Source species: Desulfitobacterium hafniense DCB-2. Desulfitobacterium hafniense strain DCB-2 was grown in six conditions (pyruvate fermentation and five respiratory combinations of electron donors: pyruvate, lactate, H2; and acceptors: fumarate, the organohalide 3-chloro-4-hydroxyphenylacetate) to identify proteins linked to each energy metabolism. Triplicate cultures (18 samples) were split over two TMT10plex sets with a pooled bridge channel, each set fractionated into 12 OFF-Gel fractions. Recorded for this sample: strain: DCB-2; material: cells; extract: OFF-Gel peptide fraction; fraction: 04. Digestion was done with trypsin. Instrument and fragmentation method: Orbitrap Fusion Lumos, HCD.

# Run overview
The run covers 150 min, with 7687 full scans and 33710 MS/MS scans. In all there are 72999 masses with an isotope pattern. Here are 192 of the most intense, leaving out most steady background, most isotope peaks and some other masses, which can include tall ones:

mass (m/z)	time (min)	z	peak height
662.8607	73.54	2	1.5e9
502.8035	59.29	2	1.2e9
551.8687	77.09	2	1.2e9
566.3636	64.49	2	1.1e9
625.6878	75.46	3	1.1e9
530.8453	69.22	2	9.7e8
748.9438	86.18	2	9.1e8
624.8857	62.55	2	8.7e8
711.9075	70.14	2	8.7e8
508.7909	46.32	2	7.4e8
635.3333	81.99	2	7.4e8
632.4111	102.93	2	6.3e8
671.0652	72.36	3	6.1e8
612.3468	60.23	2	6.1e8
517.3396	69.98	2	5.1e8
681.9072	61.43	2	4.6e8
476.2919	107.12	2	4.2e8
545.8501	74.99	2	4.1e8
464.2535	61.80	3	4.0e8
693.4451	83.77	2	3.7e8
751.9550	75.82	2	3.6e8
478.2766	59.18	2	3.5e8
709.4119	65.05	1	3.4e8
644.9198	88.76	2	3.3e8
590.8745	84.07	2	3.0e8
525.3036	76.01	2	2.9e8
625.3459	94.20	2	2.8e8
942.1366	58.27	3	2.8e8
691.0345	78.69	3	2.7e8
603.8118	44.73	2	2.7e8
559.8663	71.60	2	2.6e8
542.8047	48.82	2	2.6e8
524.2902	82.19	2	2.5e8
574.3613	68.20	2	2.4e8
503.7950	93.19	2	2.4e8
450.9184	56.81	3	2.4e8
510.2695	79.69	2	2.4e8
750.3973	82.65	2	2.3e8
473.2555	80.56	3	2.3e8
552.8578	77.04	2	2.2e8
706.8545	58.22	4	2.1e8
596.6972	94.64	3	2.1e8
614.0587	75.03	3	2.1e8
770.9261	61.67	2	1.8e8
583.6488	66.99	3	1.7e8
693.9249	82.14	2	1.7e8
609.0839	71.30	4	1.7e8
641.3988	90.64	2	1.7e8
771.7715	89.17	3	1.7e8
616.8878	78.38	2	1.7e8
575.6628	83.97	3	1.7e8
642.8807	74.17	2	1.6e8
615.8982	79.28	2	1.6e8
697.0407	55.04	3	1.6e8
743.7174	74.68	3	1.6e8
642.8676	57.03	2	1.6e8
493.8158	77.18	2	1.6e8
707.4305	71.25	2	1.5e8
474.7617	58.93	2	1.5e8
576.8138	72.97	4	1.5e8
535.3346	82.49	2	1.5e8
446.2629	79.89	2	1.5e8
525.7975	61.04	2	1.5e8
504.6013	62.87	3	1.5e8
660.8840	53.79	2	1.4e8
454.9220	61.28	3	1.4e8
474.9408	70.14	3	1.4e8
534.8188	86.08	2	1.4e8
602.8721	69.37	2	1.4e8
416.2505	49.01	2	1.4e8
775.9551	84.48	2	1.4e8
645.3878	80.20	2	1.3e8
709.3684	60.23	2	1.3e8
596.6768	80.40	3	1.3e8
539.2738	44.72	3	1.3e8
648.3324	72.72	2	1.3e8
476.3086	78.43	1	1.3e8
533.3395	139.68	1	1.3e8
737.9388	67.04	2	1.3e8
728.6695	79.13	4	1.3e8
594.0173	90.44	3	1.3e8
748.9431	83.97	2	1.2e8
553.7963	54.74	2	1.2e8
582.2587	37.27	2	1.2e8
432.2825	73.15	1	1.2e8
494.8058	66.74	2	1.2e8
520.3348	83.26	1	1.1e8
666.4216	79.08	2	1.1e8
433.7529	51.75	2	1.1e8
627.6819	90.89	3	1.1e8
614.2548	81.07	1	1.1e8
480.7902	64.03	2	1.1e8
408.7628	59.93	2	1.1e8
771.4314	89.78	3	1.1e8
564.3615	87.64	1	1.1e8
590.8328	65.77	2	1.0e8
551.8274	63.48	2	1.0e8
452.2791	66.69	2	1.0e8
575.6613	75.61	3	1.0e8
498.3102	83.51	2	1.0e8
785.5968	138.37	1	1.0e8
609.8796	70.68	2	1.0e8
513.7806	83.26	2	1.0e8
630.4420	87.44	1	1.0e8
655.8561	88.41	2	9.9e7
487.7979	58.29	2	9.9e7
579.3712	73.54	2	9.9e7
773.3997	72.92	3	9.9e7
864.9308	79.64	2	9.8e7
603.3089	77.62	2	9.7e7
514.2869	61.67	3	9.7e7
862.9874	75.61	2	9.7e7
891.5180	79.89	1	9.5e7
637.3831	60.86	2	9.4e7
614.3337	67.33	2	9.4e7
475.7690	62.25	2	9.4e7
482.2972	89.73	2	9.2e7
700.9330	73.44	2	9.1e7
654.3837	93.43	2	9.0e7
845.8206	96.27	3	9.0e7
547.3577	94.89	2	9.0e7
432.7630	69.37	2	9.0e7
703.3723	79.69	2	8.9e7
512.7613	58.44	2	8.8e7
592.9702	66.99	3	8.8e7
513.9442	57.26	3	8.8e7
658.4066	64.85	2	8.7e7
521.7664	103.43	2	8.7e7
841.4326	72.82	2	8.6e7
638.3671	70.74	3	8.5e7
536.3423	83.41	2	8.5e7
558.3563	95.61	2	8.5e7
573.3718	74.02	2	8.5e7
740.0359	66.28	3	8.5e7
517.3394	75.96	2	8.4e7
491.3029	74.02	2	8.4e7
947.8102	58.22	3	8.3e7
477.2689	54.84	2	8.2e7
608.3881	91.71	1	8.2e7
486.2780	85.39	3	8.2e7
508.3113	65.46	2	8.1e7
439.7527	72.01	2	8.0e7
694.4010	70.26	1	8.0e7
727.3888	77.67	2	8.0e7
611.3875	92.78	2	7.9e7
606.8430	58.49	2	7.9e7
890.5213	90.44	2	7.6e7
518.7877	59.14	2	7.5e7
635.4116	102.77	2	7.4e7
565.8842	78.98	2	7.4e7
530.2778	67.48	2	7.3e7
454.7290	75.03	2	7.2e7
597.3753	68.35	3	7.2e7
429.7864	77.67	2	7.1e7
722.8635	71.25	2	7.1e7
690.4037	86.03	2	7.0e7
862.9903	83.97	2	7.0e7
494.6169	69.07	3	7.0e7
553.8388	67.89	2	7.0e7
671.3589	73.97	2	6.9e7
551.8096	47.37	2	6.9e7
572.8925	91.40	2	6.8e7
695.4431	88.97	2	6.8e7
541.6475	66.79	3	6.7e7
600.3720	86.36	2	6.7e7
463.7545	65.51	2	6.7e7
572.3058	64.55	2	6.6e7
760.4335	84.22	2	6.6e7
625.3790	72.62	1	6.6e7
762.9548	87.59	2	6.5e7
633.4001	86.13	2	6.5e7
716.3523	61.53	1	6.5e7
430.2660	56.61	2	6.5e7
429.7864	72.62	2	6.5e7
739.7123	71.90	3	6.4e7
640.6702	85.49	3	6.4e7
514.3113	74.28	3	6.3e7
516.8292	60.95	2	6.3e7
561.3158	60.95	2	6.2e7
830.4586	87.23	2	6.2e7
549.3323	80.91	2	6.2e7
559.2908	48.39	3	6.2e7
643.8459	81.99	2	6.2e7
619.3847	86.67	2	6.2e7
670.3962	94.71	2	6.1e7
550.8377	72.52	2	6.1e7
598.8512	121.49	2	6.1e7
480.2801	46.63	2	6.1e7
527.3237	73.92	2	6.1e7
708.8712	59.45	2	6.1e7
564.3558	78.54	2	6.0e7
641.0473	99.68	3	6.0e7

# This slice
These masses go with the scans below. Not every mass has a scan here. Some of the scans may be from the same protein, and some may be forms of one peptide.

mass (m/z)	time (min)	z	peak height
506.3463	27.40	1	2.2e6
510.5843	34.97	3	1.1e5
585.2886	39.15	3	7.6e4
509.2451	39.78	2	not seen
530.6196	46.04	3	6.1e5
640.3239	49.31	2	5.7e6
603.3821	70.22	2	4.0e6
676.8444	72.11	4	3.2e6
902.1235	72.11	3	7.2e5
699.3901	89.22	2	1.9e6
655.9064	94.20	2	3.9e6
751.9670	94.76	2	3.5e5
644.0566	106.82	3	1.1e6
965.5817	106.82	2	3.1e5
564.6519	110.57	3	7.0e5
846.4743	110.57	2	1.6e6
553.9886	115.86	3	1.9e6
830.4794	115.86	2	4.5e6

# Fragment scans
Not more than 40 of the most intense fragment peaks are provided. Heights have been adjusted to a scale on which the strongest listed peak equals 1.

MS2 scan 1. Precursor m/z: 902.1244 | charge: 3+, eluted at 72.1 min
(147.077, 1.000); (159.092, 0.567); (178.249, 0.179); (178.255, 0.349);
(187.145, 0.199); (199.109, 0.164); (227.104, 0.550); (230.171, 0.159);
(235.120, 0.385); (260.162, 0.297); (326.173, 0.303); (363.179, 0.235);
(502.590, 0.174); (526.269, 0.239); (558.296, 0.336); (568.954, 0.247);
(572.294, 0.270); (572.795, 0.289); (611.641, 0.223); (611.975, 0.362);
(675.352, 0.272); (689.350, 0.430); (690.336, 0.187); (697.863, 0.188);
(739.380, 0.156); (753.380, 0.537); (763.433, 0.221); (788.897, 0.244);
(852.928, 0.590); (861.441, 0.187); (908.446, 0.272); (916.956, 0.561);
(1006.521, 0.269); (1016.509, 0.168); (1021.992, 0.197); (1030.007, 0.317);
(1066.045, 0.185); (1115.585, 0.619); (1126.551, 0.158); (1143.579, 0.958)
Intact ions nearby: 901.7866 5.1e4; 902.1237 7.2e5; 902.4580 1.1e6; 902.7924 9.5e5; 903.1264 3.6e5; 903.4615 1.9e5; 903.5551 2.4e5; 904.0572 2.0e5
Ions assigned:
y1 147.077
y2 260.162
b4 763.433
b6 1006.521
b7 1143.579
b7^2+ 572.294
b9^2+ 689.350
b10^2+ 753.380
b11^2+ 788.897
b12^2+ 852.928
b13^2+ 916.956
b15^2+ 1030.007
b7-NH3 1126.551
b13-NH3^2+ 908.446
a7 1115.585
internal PE-CO 199.109
internal PE 227.104
internal HP 235.120
internal PEV 326.173
internal PHQ 363.179
internal PHQAQQ 690.336
immonium W 159.092
tag ion 230.171
b7^2+ iso1 572.795
Sequences that fit:
- (+229.16)-VYRDENHPHQAQQPEVWTIQ (99%)
Protein: Large ribosomal subunit protein uL13 (rplM, B8FW04)

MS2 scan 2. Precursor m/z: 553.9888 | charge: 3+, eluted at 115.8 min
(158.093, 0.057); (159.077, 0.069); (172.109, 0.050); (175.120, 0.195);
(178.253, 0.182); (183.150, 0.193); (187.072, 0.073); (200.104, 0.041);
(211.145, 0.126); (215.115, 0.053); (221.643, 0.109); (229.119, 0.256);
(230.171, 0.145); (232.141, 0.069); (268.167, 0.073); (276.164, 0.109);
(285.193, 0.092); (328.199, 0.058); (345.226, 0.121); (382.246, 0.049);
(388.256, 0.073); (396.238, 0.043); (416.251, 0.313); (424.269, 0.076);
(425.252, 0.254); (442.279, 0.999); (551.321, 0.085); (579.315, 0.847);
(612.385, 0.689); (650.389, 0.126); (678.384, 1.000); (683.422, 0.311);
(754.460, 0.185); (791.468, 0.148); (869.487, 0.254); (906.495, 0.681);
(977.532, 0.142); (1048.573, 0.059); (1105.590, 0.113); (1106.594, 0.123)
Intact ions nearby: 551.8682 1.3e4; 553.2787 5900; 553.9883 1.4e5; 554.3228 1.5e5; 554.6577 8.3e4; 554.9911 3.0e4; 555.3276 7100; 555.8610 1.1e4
Ions assigned:
y1 175.120
y2 232.141
y3 345.226
y4 442.279
y4^2+ 221.643
y6 612.385
y7 683.422
y8 754.460
y9 869.487
b1 416.251
b2 579.315
b3 678.384
b4 791.468
b5 906.495
b6 977.532
b7 1048.573
b8 1105.590
y1-NH3 158.093
y2-NH3 215.115
y3-NH3 328.199
y4-H2O 424.269
y4-NH3 425.252
a1 388.256
a2 551.321
a3 650.389
internal DA-CO 159.077
internal LP-CO 183.150
internal DA 187.072
internal AAG 200.104
internal LP 211.145
internal ID 229.119
internal GLP 268.167
tag ion 230.171
b8 iso1 1106.594
Sequences that fit:
- (+229.16)-WYVIDAAGLPLGR (99%)
Protein: Large ribosomal subunit protein uL13 (rplM, B8FW04)

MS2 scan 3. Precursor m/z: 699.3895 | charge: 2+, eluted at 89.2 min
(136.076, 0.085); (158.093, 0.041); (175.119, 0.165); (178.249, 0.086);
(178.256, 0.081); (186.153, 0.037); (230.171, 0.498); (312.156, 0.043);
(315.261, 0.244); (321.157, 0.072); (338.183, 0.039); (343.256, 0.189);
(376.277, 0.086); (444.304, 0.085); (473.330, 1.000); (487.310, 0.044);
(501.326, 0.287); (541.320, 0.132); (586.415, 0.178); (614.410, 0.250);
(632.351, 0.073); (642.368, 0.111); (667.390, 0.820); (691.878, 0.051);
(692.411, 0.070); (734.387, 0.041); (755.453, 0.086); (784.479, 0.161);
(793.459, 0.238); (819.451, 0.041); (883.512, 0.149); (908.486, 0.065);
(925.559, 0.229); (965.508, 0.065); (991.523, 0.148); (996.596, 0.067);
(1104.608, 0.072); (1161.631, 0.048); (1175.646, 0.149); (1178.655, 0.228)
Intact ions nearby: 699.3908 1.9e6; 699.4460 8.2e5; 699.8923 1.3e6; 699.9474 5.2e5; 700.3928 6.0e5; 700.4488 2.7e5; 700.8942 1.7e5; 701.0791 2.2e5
Ions assigned:
y1 175.119
y2 338.183
y5 692.411
y6 793.459
y7 908.486
b1 343.256
b5 819.451
y1-NH3 158.093
y2-NH3 321.157
y8-CH4SO 991.523
b3-CH4SO 541.320
b4-CH4SO 642.368
b5-CH4SO 755.453
b6-CH4SO 883.512
b7-CH4SO 996.596
a1 315.261
precursor-CH4SO^2+ 667.390
immonium Y 136.076
tag ion 230.171
Sequences that fit:
- (+229.16)-LM(+15.99)DTLQLYR (99%)
Protein: Methyl-accepting chemotaxis sensory transducer (Dhaf_2112, B8FS10)

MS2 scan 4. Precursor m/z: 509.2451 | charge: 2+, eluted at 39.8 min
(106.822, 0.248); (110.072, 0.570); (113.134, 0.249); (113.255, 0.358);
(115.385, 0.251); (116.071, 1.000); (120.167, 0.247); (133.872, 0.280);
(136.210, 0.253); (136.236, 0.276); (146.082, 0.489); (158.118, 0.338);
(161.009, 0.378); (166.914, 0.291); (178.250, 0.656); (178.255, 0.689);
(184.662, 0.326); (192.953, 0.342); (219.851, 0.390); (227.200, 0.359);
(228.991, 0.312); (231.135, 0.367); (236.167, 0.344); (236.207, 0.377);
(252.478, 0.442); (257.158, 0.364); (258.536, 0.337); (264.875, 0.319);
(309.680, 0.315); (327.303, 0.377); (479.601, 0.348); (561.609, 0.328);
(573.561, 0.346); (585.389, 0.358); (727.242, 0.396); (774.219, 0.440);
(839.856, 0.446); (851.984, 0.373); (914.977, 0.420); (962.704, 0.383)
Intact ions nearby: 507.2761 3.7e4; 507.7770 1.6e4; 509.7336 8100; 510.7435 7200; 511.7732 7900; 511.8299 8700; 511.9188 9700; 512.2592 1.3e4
Ions assigned: none made
Sequences that fit: unidentified

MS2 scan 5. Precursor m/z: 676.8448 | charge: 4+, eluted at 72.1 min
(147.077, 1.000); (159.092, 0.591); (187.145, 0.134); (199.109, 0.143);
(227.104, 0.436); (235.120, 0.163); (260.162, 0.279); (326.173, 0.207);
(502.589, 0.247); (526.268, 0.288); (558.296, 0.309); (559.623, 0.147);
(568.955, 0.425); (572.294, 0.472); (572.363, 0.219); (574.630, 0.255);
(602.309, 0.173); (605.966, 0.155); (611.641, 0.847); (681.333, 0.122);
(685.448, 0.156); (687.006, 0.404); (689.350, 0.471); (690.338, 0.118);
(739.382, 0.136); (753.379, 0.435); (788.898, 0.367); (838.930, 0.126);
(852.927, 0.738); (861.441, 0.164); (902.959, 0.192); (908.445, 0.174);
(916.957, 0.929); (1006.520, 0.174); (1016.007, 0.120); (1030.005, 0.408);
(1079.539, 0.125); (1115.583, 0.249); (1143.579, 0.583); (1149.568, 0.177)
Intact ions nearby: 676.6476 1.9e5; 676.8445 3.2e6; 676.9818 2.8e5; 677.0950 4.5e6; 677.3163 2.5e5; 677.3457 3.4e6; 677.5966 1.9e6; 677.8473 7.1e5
Same neutral mass as scan 1, at another charge and at about the same time. Recurring here: that scan's b9^2+, b10^2+, b11^2+, b12^2+, b13^2+, b15^2+, y1 and y2.
Ions assigned:
y1 147.077
y2 260.162
b6 1006.520
b7 1143.579
b7^2+ 572.294
b9^2+ 689.350
b10^2+ 753.379
b10^3+ 502.589
b11^2+ 788.898
b11^3+ 526.268
b12^2+ 852.927
b12^3+ 568.955
b13^2+ 916.957
b13^3+ 611.641
b15^2+ 1030.005
b15^3+ 687.006
b16^2+ 1079.539
b13-NH3^2+ 908.445
a7 1115.583
internal PE-CO 199.109
internal PE 227.104
internal HP 235.120
internal PEV 326.173
internal PHQAQQ 690.338
immonium W 159.092
Sequences that fit:
- (+229.16)-VYRDENHPHQAQQPEVWTIQ (99%)
Protein: Large ribosomal subunit protein uL13 (rplM, B8FW04)

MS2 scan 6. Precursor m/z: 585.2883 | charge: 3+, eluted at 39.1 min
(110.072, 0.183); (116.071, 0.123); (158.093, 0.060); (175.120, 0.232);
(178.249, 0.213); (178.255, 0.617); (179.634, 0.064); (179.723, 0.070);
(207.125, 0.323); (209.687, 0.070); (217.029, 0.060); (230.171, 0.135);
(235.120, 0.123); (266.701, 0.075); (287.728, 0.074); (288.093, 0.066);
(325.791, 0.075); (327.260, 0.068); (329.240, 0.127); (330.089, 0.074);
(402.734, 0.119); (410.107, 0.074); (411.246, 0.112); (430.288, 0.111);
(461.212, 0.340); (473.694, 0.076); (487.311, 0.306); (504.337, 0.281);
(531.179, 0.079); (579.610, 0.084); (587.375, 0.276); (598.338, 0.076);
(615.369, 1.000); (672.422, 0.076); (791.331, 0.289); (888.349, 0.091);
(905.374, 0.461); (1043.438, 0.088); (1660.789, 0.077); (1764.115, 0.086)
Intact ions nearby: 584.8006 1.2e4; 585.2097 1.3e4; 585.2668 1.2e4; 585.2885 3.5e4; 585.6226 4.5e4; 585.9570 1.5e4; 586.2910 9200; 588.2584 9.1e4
Ions assigned:
y1 175.120
y4 461.212
y8 791.331
y9 905.374
b1 329.240
b2 430.288
b3 487.311
b4 615.369
y1-NH3 158.093
y9-NH3 888.349
b4-NH3 598.338
a4 587.375
precursor-NH3^3+ 579.610
internal PH-CO 207.125
internal PH 235.120
immonium H 110.072
tag ion 230.171
Sequences that fit:
- (+229.16)-VTGQPHNGASDGNDR (99%)
Protein: Trimethylamine-N-oxide reductase (Cytochrome c) (Dhaf_4696, B8FXU1)

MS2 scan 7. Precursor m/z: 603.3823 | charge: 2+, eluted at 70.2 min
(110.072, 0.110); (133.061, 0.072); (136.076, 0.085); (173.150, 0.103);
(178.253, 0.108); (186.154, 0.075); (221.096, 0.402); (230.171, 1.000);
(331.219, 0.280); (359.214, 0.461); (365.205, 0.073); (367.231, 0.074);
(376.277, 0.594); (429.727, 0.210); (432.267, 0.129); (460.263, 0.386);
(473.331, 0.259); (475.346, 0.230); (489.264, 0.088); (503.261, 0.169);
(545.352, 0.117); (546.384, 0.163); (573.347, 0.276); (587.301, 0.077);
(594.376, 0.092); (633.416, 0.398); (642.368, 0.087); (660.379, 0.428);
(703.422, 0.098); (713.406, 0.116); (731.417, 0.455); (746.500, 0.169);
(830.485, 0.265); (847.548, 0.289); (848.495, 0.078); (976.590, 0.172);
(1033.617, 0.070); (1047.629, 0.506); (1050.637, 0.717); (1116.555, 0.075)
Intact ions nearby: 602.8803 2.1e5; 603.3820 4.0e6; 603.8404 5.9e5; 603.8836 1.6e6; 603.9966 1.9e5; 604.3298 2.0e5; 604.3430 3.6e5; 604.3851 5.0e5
Ions assigned:
y1 376.277
y2 475.346
y3 546.384
y4 633.416
y5 746.500
y6 847.548
b1 359.214
b2 460.263
b3 573.347
b4 660.379
b5 731.417
b6 830.485
b4-H2O 642.368
b5-H2O 713.406
a1 331.219
a2 432.267
a3 545.352
a5 703.422
precursor-H2O^2+ 594.376
tag ion 230.171
Sequences that fit:
- (+229.16)-ETLSAVK(+229.16) (99%)
Protein: Methyl-accepting chemotaxis sensory transducer (Dhaf_2112, B8FS10)

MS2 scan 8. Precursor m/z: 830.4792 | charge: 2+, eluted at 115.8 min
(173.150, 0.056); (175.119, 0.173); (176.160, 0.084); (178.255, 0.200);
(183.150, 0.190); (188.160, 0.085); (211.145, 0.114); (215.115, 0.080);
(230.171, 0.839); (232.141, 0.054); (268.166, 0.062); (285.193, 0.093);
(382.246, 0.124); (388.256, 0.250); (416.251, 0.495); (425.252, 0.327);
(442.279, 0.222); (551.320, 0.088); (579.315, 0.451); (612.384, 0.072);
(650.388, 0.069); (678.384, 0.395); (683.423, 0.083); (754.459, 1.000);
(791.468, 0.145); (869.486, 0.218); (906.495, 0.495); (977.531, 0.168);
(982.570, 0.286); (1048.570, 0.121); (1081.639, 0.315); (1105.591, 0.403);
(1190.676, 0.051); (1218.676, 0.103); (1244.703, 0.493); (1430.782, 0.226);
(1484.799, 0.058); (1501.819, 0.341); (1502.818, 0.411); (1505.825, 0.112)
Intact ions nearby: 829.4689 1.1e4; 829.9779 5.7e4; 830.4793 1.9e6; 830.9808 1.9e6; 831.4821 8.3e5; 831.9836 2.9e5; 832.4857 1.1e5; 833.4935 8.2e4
The same neutral mass as scan 2, at another charge and at about the same time. The peaks in common include that scan's b8, y1, y2, y4, y6, y7, y8 and y9.
Ions assigned:
y1 175.119
y2 232.141
y4 442.279
y6 612.384
y7 683.423
y8 754.459
y9 869.486
y10 982.570
y11 1081.639
y12 1244.703
b1 416.251
b2 579.315
b3 678.384
b4 791.468
b5 906.495
b6 977.531
b7 1048.570
b8 1105.591
b9 1218.676
y2-NH3 215.115
y4-NH3 425.252
a1 388.256
a2 551.320
a3 650.388
a9 1190.676
internal LP-CO 183.150
internal LP 211.145
internal GLP 268.166
tag ion 230.171
Sequences that fit:
- (+229.16)-WYVIDAAGLPLGR (99%)
Protein: Large ribosomal subunit protein uL13 (rplM, B8FW04)

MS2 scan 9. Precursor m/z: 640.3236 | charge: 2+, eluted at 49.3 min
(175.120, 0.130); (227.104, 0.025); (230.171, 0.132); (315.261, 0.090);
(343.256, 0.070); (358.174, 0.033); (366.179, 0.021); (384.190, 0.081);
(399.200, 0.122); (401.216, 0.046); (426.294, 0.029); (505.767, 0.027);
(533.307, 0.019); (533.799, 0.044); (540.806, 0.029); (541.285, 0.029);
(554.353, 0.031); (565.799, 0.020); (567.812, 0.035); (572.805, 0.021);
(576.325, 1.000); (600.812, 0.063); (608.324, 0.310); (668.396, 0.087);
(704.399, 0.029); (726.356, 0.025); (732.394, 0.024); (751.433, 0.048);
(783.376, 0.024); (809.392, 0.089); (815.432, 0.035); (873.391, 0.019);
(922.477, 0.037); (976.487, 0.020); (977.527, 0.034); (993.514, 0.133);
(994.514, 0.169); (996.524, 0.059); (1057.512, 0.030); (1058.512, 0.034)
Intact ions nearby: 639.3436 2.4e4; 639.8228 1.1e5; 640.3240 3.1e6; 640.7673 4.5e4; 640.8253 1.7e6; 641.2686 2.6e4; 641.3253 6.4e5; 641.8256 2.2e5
Ions assigned:
y1 175.120
y3 401.216
b1 343.256
b4 732.394
b6 976.487
y3-NH3 384.190
y6-CH4SO 726.356
y7-CH4SO 873.391
b2-CH4SO 426.294
b3-CH4SO 554.353
b4-CH4SO 668.396
b5-CH4SO 815.432
a1 315.261
a4 704.399
precursor-CH4SO^2+ 608.324
tag ion 230.171
Sequences that fit:
- (+229.16)-LM(+15.99)QNM(+15.99)PER (90%)
Protein: Large ribosomal subunit protein uL13 (rplM, B8FW04)

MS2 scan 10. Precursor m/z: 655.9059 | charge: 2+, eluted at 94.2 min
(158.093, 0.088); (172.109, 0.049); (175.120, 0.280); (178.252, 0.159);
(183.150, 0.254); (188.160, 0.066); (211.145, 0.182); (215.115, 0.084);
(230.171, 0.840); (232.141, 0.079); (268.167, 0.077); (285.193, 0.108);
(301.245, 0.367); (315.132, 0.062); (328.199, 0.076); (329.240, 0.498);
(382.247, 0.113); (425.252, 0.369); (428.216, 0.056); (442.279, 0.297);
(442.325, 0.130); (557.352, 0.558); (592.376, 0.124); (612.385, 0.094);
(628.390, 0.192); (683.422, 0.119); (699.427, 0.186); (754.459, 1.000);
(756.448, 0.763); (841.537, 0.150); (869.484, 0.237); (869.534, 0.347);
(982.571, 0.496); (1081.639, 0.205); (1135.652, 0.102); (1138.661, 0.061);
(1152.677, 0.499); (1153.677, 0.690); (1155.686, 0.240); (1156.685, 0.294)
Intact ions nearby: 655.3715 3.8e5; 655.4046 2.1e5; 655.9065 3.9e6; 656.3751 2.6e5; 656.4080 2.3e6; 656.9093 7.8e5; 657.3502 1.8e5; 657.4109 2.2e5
Compared with scan 8, this peptide measures about 349.15 Da lighter. Recurring here: scan 8's y1, y2, y4, y6, y7, y8, y9 and y10. Shifted by that mass: scan 8's b3 to 329.240 (b1 here), b4 to 442.325 (b2 here), b5 to 557.352 (b3 here), b6 to 628.390 (b4 here), b7 to 699.427 (b5 here).
Ions assigned:
y1 175.120
y2 232.141
y4 442.279
y6 612.385
y7 683.422
y8 754.459
y9 869.484
y10 982.571
b1 329.240
b2 442.325
b3 557.352
b4 628.390
b5 699.427
b6 756.448
b7 869.534
y1-NH3 158.093
y2-NH3 215.115
y3-NH3 328.199
y4-NH3 425.252
a1 301.245
a7 841.537
internal LP-CO 183.150
internal LP 211.145
internal GLP 268.167
internal DAAG 315.132
tag ion 230.171
Sequences that fit:
- (+229.16)-VIDAAGLPLGR (99%)
Protein: Large ribosomal subunit protein uL13 (rplM, B8FW04)

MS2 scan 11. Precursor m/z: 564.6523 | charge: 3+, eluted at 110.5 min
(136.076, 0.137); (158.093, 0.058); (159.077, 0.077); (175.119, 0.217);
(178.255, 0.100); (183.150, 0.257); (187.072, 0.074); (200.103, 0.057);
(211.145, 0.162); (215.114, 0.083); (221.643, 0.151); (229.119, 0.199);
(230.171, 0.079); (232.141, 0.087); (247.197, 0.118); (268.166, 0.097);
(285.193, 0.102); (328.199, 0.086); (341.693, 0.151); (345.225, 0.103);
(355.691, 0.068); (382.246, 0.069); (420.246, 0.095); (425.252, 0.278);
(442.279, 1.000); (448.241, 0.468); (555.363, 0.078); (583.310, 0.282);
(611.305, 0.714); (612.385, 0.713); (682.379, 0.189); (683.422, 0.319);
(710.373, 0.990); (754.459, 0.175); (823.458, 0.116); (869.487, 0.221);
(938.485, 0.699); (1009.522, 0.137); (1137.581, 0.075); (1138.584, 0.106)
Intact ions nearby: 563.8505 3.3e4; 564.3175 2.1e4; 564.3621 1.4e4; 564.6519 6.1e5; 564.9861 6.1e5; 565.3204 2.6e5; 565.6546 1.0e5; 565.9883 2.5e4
Compared with scan 2, this peptide measures about 31.99 Da heavier. The peaks in common include scan 2's y2, y3, y4, y4^2+, y6, y7, y8 and y9. Moved by the same mass: that scan's b1 to 448.241, b2 to 611.305, b3 to 710.373, b4 to 823.458, b5 to 938.485.
Ions assigned:
y1 175.119
y2 232.141
y3 345.225
y4 442.279
y4^2+ 221.643
y5 555.363
y6 612.385
y7 683.422
y8 754.459
y9 869.487
b1 448.241
b2 611.305
b3 710.373
b4 823.458
b5 938.485
b6 1009.522
b8 1137.581
y1-NH3 158.093
y2-NH3 215.114
y3-NH3 328.199
y4-NH3 425.252
a1 420.246
a2 583.310
a3 682.379
internal DA-CO 159.077
internal LP-CO 183.150
internal DA 187.072
internal AAG 200.103
internal LP 211.145
internal ID 229.119
internal GLP 268.166
immonium Y 136.076
tag ion 230.171
Sequences that fit:
- (+229.16)-W(+31.99)YVIDAAGLPLGR (90%)
Protein: Large ribosomal subunit protein uL13 (rplM, B8FW04)

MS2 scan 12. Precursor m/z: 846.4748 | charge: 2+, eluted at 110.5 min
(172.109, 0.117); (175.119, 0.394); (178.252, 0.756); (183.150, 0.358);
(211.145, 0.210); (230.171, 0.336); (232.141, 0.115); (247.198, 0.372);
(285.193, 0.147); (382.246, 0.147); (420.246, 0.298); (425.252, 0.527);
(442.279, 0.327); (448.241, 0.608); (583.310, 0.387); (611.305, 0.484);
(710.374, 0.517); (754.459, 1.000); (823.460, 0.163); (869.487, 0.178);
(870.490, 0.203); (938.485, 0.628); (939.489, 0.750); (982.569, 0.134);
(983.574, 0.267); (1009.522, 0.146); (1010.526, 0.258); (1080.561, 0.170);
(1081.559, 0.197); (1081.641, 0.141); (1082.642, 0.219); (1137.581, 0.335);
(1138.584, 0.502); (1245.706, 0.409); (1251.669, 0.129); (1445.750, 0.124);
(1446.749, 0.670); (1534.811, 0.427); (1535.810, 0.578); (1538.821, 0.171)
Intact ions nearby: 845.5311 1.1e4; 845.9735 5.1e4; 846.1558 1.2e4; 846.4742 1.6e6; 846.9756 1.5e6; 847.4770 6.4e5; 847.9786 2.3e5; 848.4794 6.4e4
Same neutral mass as scan 11, at another charge and at about the same time. The peaks in common include scan 11's b5, b6, b8, y1, y2, y4, y8 and y9.
Ions assigned:
y1 175.119
y2 232.141
y4 442.279
y8 754.459
y9 869.487
y10 982.569
y11 1081.641
b1 448.241
b2 611.305
b3 710.374
b4 823.460
b5 938.485
b6 1009.522
b7 1080.561
b8 1137.581
y4-NH3 425.252
a1 420.246
a2 583.310
internal LP-CO 183.150
internal LP 211.145
tag ion 230.171
b5 iso1 939.489
b7 iso1 1081.559
Sequences that fit:
- (+229.16)-W(+31.99)YVIDAAGLPLGR (90%)
Protein: Large ribosomal subunit protein uL13 (rplM, B8FW04)

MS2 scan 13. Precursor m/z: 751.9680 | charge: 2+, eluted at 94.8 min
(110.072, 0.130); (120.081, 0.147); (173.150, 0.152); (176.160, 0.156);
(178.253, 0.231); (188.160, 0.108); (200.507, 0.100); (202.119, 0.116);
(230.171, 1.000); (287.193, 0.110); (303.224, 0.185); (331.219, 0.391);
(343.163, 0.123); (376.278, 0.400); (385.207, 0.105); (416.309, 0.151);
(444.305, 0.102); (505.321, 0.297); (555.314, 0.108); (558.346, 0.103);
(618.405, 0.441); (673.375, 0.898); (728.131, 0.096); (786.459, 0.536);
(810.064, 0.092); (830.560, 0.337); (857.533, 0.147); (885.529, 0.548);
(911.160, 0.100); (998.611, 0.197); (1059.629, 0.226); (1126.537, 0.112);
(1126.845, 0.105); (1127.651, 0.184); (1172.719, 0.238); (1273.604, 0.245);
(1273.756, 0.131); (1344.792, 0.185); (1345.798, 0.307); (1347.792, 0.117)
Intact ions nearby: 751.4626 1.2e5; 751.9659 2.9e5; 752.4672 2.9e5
Ions assigned:
y1 376.278
y2 505.321
y3 618.405
y5 830.560
y7 1059.629
y8 1172.719
b1 331.219
b2 444.305
b3 558.346
b4 673.375
b5 786.459
b6 885.529
b7 998.611
b8 1127.651
a1 303.224
a2 416.309
a6 857.533
internal IND 343.163
tag ion 230.171
Sequences that fit:
- (+229.16)-TINDLVLEK(+229.16) (99%)
Protein: Elongation factor Ts (tsf, B8FRG4)

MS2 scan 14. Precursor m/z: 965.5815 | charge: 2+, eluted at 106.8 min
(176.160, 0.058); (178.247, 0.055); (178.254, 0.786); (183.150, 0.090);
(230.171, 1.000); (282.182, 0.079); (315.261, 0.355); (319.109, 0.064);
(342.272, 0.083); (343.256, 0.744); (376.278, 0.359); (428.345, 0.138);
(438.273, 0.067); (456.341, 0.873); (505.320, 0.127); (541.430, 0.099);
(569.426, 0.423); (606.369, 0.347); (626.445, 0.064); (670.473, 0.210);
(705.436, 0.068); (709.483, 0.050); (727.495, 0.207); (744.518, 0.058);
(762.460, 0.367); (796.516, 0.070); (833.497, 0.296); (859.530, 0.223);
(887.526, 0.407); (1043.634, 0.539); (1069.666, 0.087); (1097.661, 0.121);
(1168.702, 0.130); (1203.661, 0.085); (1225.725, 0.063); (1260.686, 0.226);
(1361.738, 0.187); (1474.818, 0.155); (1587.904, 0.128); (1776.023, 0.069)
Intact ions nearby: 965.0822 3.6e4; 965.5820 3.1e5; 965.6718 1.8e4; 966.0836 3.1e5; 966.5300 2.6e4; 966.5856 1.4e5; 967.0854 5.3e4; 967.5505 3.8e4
Ions assigned:
y1 376.278
y2 505.320
y3 606.369
y4 705.436
y5 762.460
y6 833.497
y8 1043.634
y9 1203.661
y10 1260.686
y11 1361.738
y12 1474.818
y13 1587.904
b1 343.256
b2 456.341
b3 569.426
b4 670.473
b5 727.495
b6 887.526
b8 1097.661
b9 1168.702
b10 1225.725
b5-H2O 709.483
a1 315.261
a2 428.345
a3 541.430
a6 859.530
a8 1069.666
internal PLA 282.182
internal TGC(+57.02) 319.109
internal PLAGV 438.273
tag ion 230.171
Sequences that fit:
- (+229.16)-ILITGC(+57.02)PLAGVTEK(+229.16) (99%)
Protein: 2-hydroxyglutaryl-CoA dehydratase D-component (Dhaf_3912, B8FSD9)

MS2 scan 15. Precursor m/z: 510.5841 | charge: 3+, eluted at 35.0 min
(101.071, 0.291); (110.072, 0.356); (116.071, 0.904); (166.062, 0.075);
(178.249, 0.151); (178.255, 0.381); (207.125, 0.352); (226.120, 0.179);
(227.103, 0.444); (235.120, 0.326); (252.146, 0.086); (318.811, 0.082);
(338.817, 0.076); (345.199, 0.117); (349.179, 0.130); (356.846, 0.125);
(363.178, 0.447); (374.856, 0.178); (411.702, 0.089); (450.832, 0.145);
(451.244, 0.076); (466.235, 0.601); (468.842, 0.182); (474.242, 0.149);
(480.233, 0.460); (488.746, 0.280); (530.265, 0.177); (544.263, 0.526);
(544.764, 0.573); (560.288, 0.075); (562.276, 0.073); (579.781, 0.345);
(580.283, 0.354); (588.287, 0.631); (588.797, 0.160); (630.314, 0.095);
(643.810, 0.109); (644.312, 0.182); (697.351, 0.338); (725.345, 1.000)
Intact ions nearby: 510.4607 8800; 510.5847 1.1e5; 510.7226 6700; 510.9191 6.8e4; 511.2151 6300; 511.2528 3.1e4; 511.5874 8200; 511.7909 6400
Ions assigned:
y1 116.071
b1 345.199
b2 474.242
b3 588.287
b4 725.345
b4^2+ 363.178
b5^2+ 411.702
b6^2+ 480.233
b7^2+ 544.263
b8^2+ 579.781
b9^2+ 643.810
y2-H2O 226.120
y2-NH3 227.103
a3 560.288
a4 697.351
internal HP-CO 207.125
internal HP 235.120
internal PHQAQ 562.276
immonium Q 101.071
immonium H 110.072
b7^2+ iso1 544.764
b8^2+ iso1 580.283
Sequences that fit:
- (+229.16)-DENHPHQAQQP (99%)
Protein: Large ribosomal subunit protein uL13 (rplM, B8FW04)

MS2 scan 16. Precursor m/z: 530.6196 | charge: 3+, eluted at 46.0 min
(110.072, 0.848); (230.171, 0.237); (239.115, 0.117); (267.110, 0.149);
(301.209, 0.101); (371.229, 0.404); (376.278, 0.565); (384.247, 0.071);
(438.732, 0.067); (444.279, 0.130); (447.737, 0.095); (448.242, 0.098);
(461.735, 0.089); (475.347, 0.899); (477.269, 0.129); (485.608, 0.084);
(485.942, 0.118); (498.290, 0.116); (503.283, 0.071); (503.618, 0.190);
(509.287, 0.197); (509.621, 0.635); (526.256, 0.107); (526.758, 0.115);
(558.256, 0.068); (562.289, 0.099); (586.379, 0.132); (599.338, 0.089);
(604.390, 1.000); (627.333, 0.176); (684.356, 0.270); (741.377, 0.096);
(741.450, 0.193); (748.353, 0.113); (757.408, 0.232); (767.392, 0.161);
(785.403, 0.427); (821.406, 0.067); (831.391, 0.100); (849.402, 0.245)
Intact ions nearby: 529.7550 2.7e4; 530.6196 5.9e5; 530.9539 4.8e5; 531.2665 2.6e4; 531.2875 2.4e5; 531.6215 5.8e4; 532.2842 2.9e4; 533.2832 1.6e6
Ions assigned:
y1 376.278
y2 475.347
y3 604.390
y4 741.450
y4^2+ 371.229
b1 301.209
b2 448.242
b3 562.289
b5 748.353
b6 849.402
b8^2+ 558.256
y3-H2O 586.379
b2-CH4SO 384.247
b3-CH4SO 498.290
b4-CH4SO 627.333
b5-CH4SO 684.356
b6-CH4SO 785.403
b6-H2O 831.391
a6 821.406
precursor-CH4SO^3+ 509.287
internal TH 239.115
internal HE 267.110
immonium H 110.072
tag ion 230.171
Sequences that fit:
- (+229.16)-AM(+15.99)NEGTHEVK(+229.16) (99%)
Protein: Methyl-accepting chemotaxis sensory transducer (Dhaf_2112, B8FS10)

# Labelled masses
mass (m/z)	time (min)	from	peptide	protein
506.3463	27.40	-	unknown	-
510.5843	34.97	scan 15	(+229.16)-DENHPHQAQQP	rplM
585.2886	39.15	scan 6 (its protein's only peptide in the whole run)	(+229.16)-VTGQPHNGASDGNDR	Trimethylamine-N-oxide reductase (Cytochrome c) (B8FXU1) (rests on one peptide)
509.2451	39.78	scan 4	unknown	-
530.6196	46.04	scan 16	(+229.16)-AM(+15.99)NEGTHEVK(+229.16)	Methyl-accepting chemotaxis sensory transducer (B8FS10)
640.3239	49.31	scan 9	(+229.16)-LM(+15.99)QNM(+15.99)PER	rplM
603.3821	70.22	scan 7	(+229.16)-ETLSAVK(+229.16)	Methyl-accepting chemotaxis sensory transducer (B8FS10)
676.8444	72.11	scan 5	(+229.16)-VYRDENHPHQAQQPEVWTIQ	rplM
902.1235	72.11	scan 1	(+229.16)-VYRDENHPHQAQQPEVWTIQ	rplM
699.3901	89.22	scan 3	(+229.16)-LM(+15.99)DTLQLYR	Methyl-accepting chemotaxis sensory transducer (B8FS10)
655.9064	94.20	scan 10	(+229.16)-VIDAAGLPLGR	rplM
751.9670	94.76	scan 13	(+229.16)-TINDLVLEK(+229.16)	tsf
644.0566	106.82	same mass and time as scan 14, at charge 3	(+229.16)-ILITGC(+57.02)PLAGVTEK(+229.16)	2-hydroxyglutaryl-CoA dehydratase D-component (B8FSD9)
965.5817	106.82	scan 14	(+229.16)-ILITGC(+57.02)PLAGVTEK(+229.16)	2-hydroxyglutaryl-CoA dehydratase D-component (B8FSD9)
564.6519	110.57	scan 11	(+229.16)-W(+31.99)YVIDAAGLPLGR	rplM
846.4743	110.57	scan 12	(+229.16)-W(+31.99)YVIDAAGLPLGR	rplM
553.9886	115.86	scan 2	(+229.16)-WYVIDAAGLPLGR	rplM
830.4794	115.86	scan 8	(+229.16)-WYVIDAAGLPLGR	rplM

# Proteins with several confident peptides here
- Scans 1, 2, 5, 8, 9, 10, 11, 12 and 15: 5 peptides of Large ribosomal subunit protein uL13 (rplM, B8FW04). These scans cover residues 15-27, 92-99 and 124-143 of its 143 residues.
- Scans 3, 7 and 16: 3 peptides of Methyl-accepting chemotaxis sensory transducer (Dhaf_2112, B8FS10). These scans cover residues 119-127 and 453-469 of its 571 residues.